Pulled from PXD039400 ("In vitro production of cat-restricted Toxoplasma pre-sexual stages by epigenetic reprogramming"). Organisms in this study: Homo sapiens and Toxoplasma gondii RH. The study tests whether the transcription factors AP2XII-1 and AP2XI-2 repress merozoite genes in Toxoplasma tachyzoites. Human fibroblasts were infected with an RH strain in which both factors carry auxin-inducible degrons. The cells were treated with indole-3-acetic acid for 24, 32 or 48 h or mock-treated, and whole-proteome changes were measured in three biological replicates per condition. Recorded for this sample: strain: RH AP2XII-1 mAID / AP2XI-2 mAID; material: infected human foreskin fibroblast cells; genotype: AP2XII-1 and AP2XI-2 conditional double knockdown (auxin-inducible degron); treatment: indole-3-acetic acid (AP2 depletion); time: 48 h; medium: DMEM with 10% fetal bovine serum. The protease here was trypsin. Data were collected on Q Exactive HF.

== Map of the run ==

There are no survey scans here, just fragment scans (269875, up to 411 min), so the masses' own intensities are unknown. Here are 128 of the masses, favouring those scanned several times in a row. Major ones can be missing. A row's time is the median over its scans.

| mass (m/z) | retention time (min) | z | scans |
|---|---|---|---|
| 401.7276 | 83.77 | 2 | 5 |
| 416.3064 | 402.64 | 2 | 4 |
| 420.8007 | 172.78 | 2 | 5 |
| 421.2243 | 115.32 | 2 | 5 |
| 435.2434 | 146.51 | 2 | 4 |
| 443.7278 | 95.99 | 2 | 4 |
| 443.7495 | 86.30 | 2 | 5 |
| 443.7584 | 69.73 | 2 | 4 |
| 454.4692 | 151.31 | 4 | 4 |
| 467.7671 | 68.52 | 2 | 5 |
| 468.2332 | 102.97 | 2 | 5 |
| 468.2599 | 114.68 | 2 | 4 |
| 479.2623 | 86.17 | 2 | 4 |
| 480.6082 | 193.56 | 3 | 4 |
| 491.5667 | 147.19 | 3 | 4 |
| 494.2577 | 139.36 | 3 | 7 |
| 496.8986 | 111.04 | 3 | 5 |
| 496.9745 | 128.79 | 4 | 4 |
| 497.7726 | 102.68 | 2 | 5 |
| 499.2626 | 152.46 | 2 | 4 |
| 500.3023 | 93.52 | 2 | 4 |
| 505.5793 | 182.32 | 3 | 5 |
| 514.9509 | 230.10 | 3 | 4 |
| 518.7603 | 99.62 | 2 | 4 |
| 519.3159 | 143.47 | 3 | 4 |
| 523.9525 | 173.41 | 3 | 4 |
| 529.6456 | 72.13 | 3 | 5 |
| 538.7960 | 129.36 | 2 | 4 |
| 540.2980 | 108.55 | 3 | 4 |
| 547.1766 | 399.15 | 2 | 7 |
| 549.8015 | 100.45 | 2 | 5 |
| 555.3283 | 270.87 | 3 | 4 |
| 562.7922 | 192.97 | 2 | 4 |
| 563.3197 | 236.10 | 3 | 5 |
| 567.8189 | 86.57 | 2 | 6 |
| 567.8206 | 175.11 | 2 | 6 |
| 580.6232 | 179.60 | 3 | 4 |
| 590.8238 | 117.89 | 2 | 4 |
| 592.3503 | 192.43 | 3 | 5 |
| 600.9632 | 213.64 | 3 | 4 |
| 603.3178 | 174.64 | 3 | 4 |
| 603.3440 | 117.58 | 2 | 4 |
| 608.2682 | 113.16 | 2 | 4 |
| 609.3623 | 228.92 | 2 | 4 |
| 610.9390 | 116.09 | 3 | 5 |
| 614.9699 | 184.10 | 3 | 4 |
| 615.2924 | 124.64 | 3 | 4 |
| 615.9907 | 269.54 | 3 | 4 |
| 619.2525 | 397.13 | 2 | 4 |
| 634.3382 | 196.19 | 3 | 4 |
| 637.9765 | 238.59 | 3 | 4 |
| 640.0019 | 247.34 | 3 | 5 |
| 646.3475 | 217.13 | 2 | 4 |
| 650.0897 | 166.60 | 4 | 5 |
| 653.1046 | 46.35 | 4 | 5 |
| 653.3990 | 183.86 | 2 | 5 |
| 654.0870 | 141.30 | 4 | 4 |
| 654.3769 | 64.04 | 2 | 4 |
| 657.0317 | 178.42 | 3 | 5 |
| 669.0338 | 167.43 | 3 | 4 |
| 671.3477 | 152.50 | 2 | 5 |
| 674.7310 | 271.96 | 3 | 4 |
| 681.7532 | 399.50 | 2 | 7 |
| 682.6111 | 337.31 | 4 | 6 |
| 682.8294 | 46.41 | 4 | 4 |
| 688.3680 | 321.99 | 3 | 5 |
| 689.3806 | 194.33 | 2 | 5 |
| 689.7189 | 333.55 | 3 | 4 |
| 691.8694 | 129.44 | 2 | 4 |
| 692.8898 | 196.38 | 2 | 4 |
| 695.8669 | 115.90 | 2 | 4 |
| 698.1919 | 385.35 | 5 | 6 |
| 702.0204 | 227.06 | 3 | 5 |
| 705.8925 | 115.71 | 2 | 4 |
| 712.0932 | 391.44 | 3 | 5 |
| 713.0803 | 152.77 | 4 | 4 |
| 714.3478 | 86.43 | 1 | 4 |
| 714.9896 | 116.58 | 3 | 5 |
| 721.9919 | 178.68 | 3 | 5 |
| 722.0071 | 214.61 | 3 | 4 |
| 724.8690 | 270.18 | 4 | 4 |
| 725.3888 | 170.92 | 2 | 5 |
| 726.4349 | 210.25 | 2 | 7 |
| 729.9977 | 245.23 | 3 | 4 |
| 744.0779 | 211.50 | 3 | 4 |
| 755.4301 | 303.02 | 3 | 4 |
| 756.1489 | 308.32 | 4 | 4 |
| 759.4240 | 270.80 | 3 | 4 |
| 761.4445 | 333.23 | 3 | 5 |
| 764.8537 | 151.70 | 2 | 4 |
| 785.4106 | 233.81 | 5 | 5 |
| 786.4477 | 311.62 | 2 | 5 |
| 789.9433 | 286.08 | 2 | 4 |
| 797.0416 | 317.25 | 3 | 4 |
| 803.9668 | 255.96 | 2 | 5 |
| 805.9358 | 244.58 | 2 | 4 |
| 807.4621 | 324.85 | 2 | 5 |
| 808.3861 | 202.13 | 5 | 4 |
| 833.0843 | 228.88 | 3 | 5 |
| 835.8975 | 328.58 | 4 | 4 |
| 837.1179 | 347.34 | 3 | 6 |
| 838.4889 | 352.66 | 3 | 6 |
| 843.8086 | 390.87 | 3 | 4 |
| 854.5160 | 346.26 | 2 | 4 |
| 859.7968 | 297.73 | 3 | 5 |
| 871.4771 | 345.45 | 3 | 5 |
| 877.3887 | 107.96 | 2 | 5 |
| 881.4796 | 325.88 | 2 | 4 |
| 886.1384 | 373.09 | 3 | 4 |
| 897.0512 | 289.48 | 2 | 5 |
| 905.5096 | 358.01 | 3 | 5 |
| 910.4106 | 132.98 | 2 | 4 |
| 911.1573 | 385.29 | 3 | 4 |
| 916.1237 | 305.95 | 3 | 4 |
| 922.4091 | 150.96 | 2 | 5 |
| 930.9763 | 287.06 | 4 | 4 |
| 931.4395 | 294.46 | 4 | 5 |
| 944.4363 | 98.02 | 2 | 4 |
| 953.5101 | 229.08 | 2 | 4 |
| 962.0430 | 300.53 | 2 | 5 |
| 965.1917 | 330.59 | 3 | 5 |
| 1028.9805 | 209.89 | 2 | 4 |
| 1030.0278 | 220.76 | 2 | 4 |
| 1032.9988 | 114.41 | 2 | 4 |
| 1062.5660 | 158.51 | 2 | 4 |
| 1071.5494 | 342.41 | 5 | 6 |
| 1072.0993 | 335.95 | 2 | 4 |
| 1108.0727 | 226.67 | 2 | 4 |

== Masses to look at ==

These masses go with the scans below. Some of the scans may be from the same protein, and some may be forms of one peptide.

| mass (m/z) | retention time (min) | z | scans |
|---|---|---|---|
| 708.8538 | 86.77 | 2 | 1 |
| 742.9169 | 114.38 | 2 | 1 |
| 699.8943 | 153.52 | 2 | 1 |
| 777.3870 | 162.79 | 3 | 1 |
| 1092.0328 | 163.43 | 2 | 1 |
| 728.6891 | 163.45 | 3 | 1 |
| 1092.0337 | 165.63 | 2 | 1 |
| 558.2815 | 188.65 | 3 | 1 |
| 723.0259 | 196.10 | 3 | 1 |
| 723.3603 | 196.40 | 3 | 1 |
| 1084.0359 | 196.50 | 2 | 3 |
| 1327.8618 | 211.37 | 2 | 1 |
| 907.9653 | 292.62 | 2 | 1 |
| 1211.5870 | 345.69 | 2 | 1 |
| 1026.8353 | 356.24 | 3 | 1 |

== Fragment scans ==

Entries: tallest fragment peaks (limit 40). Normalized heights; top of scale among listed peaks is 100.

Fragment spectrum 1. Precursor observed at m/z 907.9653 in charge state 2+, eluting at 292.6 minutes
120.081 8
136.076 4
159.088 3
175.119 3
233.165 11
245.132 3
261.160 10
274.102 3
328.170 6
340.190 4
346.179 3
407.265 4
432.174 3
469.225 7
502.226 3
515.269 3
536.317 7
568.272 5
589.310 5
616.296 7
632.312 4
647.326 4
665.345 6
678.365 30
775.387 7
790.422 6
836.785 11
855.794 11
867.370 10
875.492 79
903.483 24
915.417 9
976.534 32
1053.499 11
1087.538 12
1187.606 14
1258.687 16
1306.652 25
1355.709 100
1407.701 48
Fragment ions: y(3) at 407.265 | y(5) at 665.345 | y(7) at 875.492 | y(8) at 976.534 | y(11) at 1306.652 | y(12) at 1407.701 | b(2) at 261.160 | a(2) at 233.165 | int(TSNE) at 432.174 | int(PLEEF) at 616.296 | imm F at 120.081
Peptide call: IFFTSNETPLEEFLK (99%)

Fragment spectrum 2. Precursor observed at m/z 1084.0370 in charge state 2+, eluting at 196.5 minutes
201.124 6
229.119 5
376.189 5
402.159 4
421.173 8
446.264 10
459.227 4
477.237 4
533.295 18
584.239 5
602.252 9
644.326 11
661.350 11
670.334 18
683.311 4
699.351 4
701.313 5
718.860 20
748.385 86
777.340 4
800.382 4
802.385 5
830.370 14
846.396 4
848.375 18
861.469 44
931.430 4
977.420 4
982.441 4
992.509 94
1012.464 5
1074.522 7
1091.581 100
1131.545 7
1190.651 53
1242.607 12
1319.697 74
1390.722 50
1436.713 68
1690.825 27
Fragment ions: y(4) at 446.264 | y(5) at 533.295 | y(6) at 661.350 | y(7) at 748.385 | y(8) at 861.469 | y(9) at 992.509 | y(10) at 1091.581 | y(11) at 1190.651 | y(12) at 1319.697 | y(13) at 1390.722 | y(16) at 1690.825 | b(2) at 229.119 | b(3) at 376.189 | b(4) at 477.237 | b(7) at 777.340 | b(8) at 848.375 | b(9) at 977.420 | y(6)-NH3 at 644.326 | b(4)-H2O at 459.227 | b(8)-H2O at 830.370 | a(2) at 201.124 | int(TGDQ) at 402.159 | int(FTGD) at 421.173
Peptide call: DIFTGDQAEVVMISQSGIEK (99%)

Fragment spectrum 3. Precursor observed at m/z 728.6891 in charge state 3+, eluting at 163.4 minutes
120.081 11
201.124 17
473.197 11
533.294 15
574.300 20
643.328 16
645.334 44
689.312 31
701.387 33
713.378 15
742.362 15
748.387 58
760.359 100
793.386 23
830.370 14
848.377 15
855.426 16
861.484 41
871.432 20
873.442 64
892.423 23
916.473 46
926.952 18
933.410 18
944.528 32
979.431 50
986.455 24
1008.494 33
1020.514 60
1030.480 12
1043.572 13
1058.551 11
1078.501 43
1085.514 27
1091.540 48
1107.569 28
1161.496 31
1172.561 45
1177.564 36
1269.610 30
Fragment ions: y(5) at 533.294 | y(7) at 748.387 | y(8) at 861.484 | y(9) at 1008.494 | y(10) at 1107.569 | b(8) at 848.377 | y(6)-H2O at 643.328 | y(10)-CH4SO at 1043.572 | b(8)-H2O at 830.370 | a(2) at 201.124 | imm F at 120.081
Peptide call: DIFTGDQAEVVM[Oxidation]ISQSGIEK with an M+1 precursor (90%)

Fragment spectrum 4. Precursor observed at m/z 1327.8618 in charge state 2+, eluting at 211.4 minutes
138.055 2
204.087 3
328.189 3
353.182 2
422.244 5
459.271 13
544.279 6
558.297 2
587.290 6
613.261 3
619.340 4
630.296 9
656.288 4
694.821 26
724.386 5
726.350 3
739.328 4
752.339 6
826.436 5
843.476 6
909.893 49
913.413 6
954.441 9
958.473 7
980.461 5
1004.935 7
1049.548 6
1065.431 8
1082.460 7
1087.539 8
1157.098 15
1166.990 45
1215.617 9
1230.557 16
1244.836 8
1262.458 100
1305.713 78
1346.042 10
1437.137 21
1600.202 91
Fragment ions: none made
Peptide call: no peptide assigned

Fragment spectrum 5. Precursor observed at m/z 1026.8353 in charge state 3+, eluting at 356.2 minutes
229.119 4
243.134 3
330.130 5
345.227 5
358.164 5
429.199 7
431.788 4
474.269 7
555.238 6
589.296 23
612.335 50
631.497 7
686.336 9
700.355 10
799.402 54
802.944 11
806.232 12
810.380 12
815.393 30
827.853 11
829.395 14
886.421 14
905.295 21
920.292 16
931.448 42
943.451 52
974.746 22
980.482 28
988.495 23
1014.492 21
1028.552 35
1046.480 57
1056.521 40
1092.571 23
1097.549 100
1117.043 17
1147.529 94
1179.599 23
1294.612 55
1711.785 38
Fragment ions: y(3) at 345.227 | y(4) at 474.269 | y(5) at 589.296 | y(8) at 931.448 | y(9) at 1046.480 | y(10) at 1147.529 | y(11) at 1294.612 | b(4) at 429.199 | b(7) at 686.336 | y(7)-NH3 at 799.402 | int(AEE) at 330.130 | int(LED) at 358.164
Peptide call: VAEEISGLLEDLVQSSNFTDDQVDELGR (90%)

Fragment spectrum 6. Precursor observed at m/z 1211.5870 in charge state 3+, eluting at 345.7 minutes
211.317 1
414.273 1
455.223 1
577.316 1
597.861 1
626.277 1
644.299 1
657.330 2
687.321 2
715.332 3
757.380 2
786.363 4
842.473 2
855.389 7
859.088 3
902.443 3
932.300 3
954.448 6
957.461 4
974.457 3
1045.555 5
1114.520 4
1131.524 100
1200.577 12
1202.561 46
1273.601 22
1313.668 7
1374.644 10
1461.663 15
Fragment ions: b(12) at 1273.601 | b(13) at 1374.644
Peptide call: FSGQQPTLPMADTVDPLDWLFGESQEKQPSQR (60%); or something else (40%)
Probable co-eluting peptide: EVASAGEAASVVELSQEVAEAAASTAAPSGPMTWAER [z=3] - b(9) at 786.363 | y(10) at 1131.524 | b(13) at 1200.577 | y(11) at 1202.561

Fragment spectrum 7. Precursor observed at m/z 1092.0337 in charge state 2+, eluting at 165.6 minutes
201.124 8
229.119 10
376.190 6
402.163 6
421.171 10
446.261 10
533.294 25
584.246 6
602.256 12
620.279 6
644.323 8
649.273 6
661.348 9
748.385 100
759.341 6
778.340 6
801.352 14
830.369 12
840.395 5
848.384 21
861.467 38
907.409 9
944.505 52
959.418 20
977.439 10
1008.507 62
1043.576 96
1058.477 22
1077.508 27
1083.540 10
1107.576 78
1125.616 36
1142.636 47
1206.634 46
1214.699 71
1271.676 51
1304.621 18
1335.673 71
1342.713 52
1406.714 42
Against scan 2, this peptide measures about 15.99 Da heavier. Recurring here: that scan's b(3), b(8), b(9), y(4), y(5), y(6), y(7) and y(8). Moved by the same mass: scan 2's y(9) to 1008.507, y(10) to 1107.576, y(11) to 1206.634, y(12) to 1335.673, y(13) to 1406.714.
Fragment ions: y(4) at 446.261 | y(5) at 533.294 | y(6) at 661.348 | y(7) at 748.385 | y(8) at 861.467 | y(9) at 1008.507 | y(10) at 1107.576 | y(11) at 1206.634 | y(12) at 1335.673 | y(13) at 1406.714 | b(2) at 229.119 | b(3) at 376.190 | b(6) at 649.273 | b(8) at 848.384 | b(9) at 977.439 | y(6)-NH3 at 644.323 | y(9)-CH4SO at 944.505 | y(10)-CH4SO at 1043.576 | y(11)-CH4SO at 1142.636 | b(7)-H2O at 759.341 | b(8)-H2O at 830.369 | b(9)-H2O at 959.418 | b(10)-H2O at 1058.477 | a(2) at 201.124 | int(TGDQ) at 402.163 | int(FTGD) at 421.171
Peptide call: DIFTGDQAEVVM[Oxidation]ISQSGIEK (99%)

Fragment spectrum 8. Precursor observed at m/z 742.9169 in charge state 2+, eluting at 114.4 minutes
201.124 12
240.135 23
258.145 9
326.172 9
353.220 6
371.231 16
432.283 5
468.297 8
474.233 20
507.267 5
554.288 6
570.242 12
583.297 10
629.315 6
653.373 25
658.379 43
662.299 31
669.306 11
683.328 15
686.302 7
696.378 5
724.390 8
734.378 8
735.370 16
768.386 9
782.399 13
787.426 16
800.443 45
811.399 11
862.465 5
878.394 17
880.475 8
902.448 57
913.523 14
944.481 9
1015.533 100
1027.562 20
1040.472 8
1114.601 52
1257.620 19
Fragment ions: y(4) at 432.283 | y(6) at 658.379 | y(7) at 787.426 | y(8) at 902.448 | y(9) at 1015.533 | y(10) at 1114.601 | b(3) at 258.145 | b(4) at 371.231 | b(3)-H2O at 240.135 | b(4)-H2O at 353.220 | int(TV) at 201.124 | int(PEV) at 326.172
Peptide call: GTVLVIDEPEVVSK (99%)

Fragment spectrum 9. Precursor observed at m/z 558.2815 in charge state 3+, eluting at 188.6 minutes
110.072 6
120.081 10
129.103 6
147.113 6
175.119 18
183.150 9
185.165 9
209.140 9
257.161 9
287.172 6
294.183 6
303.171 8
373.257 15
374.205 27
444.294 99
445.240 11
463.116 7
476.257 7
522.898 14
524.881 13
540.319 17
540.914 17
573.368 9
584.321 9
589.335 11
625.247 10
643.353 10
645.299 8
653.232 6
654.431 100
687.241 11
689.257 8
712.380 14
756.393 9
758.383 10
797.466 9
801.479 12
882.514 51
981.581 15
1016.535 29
Fragment ions: none made
Peptide call: none found

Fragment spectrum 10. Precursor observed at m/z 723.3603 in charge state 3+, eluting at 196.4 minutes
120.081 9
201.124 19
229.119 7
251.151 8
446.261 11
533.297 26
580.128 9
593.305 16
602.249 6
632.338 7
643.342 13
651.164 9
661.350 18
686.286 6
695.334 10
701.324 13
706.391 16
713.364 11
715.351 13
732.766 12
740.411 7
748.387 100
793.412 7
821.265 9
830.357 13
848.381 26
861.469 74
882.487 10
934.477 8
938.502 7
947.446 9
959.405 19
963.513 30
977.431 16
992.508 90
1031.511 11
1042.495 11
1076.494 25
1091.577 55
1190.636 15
Fragment ions: y(4) at 446.261 | y(5) at 533.297 | y(6) at 661.350 | y(7) at 748.387 | y(8) at 861.469 | y(9) at 992.508 | y(10) at 1091.577 | y(11) at 1190.636 | b(2) at 229.119 | b(8) at 848.381 | b(9) at 977.431 | b(10) at 1076.494 | y(6)-H2O at 643.342 | b(8)-H2O at 830.357 | b(9)-H2O at 959.405 | a(2) at 201.124 | imm F at 120.081
Peptide call: DIFTGDQAEVVMISQSGIEK with an M+1 precursor (99%)

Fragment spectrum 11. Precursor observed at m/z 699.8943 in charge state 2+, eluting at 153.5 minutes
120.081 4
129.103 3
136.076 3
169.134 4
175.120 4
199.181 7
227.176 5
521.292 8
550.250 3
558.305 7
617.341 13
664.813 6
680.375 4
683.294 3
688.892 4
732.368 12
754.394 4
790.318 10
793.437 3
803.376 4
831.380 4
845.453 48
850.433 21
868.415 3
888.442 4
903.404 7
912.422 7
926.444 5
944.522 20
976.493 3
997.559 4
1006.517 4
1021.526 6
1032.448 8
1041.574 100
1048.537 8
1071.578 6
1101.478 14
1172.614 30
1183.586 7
Fragment ions: y(1) at 175.120 | y(5) at 617.341 | y(6) at 732.368 | y(7) at 845.453 | y(8) at 944.522 | y(9) at 1041.574 | y(9)^2 at 521.292 | y(10) at 1172.614 | b(2) at 227.176 | a(2) at 199.181
Peptide call: LIMPVLDNQISR (99%)

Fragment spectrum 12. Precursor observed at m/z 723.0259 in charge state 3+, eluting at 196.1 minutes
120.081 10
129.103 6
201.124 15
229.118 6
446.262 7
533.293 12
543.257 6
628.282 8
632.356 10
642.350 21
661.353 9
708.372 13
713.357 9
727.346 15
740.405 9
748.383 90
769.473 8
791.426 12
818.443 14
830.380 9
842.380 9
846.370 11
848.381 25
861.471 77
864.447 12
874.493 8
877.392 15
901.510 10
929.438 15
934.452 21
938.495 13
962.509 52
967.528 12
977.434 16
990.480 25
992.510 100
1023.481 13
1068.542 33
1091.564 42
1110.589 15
The same neutral mass as scan 2, at another charge and at about the same time. The peaks in common include that scan's b(9), y(4), y(5), y(6), y(7), y(8), y(9) and y(10).
Fragment ions: y(4) at 446.262 | y(5) at 533.293 | y(6) at 661.353 | y(7) at 748.383 | y(8) at 861.471 | y(9) at 992.510 | y(10) at 1091.564 | b(2) at 229.118 | b(8) at 848.381 | b(9) at 977.434 | y(1)-H2O at 129.103 | b(8)-H2O at 830.380 | a(2) at 201.124 | imm F at 120.081
Peptide call: DIFTGDQAEVVMISQSGIEK (99%)

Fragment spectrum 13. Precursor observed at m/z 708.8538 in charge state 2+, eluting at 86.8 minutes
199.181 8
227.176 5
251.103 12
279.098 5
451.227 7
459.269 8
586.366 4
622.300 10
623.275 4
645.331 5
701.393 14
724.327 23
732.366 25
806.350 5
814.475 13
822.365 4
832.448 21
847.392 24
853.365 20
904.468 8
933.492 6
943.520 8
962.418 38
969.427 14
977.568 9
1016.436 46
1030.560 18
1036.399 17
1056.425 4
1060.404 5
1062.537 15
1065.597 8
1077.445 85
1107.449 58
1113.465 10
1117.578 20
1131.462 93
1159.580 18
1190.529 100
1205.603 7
Fragment ions: y(4) at 459.269 | y(6) at 645.331 | y(7) at 732.366 | y(8) at 847.392 | y(9) at 962.418 | y(10) at 1077.445 | y(11) at 1190.529 | b(2) at 227.176 | a(2) at 199.181
Peptide call: LLLDDDSADNLGR (99%)
Probable co-eluting peptide: VWDYETGDFER [z=2] - y(3) at 451.227 | y(5) at 623.275 | y(6) at 724.327 | y(7) at 853.365 | y(8) at 1016.436 | y(9) at 1131.462

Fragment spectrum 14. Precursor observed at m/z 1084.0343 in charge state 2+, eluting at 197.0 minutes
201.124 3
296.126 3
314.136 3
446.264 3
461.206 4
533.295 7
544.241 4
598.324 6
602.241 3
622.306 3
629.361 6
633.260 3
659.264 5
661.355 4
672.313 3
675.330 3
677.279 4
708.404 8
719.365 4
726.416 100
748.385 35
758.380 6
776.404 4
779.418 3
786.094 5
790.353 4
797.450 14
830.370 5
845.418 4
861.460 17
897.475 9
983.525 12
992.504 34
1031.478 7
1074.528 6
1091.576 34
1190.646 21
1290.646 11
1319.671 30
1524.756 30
Same neutral mass as scan 12, at another charge. Shared peaks include that scan's y(4), y(5), y(6), y(7), y(8), y(9) and y(10).
Fragment ions: y(4) at 446.264 | y(5) at 533.295 | y(6) at 661.355 | y(7) at 748.385 | y(8) at 861.460 | y(9) at 992.504 | y(10) at 1091.576 | y(11) at 1190.646 | y(12) at 1319.671 | b(8)-H2O at 830.370 | a(2) at 201.124
Peptide call: DIFTGDQAEVVMISQSGIEK (90%)

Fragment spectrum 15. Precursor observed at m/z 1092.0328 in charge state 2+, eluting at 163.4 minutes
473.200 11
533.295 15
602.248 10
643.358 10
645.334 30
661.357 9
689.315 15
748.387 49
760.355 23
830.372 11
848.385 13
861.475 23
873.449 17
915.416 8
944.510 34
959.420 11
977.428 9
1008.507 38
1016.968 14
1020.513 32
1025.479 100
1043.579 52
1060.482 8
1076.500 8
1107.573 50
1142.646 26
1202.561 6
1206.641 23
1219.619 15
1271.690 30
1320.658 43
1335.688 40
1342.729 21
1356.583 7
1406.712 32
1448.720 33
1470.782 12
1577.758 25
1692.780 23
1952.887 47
Same precursor as scan 7, but 2 min earlier. Recurring here: that scan's y(6), y(7), y(8), y(9), y(10), y(11), y(12) and y(13).
Fragment ions: y(5) at 533.295 | y(6) at 661.357 | y(7) at 748.387 | y(8) at 861.475 | y(9) at 1008.507 | y(10) at 1107.573 | y(11) at 1206.641 | y(12) at 1335.688 | y(13) at 1406.712 | b(8) at 848.385 | b(9) at 977.428 | b(10) at 1076.500 | y(9)-CH4SO at 944.510 | y(10)-CH4SO at 1043.579 | y(11)-CH4SO at 1142.646 | y(12)-CH4SO at 1271.690 | y(13)-CH4SO at 1342.729 | y(14)-CH4SO at 1470.782 | b(8)-H2O at 830.372 | b(9)-H2O at 959.420
Peptide call: DIFTGDQAEVVM[Oxidation]ISQSGIEK (90%)
Probable co-eluting peptide: MPPYDEQTQAFIDAAQEAR [z=2] - y(6) at 645.334 | y(8) at 873.449 | y(9) at 1020.513 | y(11) at 1219.619 | y(12) at 1320.658 | y(13) at 1448.720 | y(14) at 1577.758 | y(15) at 1692.780

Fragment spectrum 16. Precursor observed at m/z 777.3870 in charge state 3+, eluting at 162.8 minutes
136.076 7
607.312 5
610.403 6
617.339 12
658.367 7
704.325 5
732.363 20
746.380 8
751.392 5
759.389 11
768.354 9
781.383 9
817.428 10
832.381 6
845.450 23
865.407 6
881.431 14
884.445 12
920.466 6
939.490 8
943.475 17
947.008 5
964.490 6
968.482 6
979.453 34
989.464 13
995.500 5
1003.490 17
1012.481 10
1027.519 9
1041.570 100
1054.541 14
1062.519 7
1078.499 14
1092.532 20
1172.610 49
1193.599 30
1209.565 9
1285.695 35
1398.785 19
Against scan 11, the neutral mass is about 931.37 Da heavier. The peaks in common include that scan's y(5), y(6), y(7), y(9) and y(10).
Fragment ions: y(5) at 617.339 | y(6) at 732.363 | y(7) at 845.450 | y(9) at 1041.570 | y(10) at 1172.610 | y(11) at 1285.695 | y(12) at 1398.785 | y(18)^2 at 947.008 | imm Y at 136.076
Peptide call: YNC[Carbamidomethyl]AGTGAHLIMPVLDNQISR (90%)

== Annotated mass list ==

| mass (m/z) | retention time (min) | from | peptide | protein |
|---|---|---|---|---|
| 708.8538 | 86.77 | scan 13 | LLLDDDSADNLGR | Putative alanine racemase (A0A0F7UXR1) |
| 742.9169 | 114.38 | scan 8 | GTVLVIDEPEVVSK | Putative alanine racemase (A0A0F7UXR1) |
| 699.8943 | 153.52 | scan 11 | LIMPVLDNQISR | Proteasome subunit beta type 1 (B9QE58) |
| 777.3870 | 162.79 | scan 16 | YNC[Carbamidomethyl]AGTGAHLIMPVLDNQISR | Proteasome subunit beta type 1 (B9QE58) |
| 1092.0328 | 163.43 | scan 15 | DIFTGDQAEVVM[Oxidation]ISQSGIEK | Proteasome subunit beta type 1 (B9QE58) |
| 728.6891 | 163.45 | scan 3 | DIFTGDQAEVVM[Oxidation]ISQSGIEK with an M+1 precursor | Proteasome subunit beta type 1 (B9QE58) |
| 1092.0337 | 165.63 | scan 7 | DIFTGDQAEVVM[Oxidation]ISQSGIEK | Proteasome subunit beta type 1 (B9QE58) |
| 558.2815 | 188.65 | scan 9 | unlabelled | - |
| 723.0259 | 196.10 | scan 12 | DIFTGDQAEVVMISQSGIEK | Proteasome subunit beta type 1 (B9QE58) |
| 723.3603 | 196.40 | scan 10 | DIFTGDQAEVVMISQSGIEK with an M+1 precursor | Proteasome subunit beta type 1 (B9QE58) |
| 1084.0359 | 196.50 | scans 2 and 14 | DIFTGDQAEVVMISQSGIEK | Proteasome subunit beta type 1 (B9QE58) |
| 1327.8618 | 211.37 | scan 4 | unlabelled | - |
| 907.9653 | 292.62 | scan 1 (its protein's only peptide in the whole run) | IFFTSNETPLEEFLK | Diaminopimelate decarboxylase (A0A125YSL6) (rests on one peptide) |
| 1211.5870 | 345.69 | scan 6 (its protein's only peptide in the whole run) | FSGQQPTLPMADTVDPLDWLFGESQEKQPSQR (uncertain) | DEPP1, if the peptide is right (rests on one peptide) |
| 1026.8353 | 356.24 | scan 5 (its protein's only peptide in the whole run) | VAEEISGLLEDLVQSSNFTDDQVDELGR | Uncharacterized protein (B9QF97) (rests on one peptide) |

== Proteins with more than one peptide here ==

- Scans 2, 3, 7, 10, 11, 12, 14, 15 and 16: 3 peptides of Proteasome subunit beta type 1 (TGVEG_290005, B9QE58, Toxoplasma gondii). These scans cover residues 284-304 and 334-353 of its 361 residues.
- Scans 8 and 13: 2 peptides of Putative alanine racemase (BN1205_022210, A0A0F7UXR1, Toxoplasma gondii). These scans cover residues 541-553 and 564-577 of its 877 residues.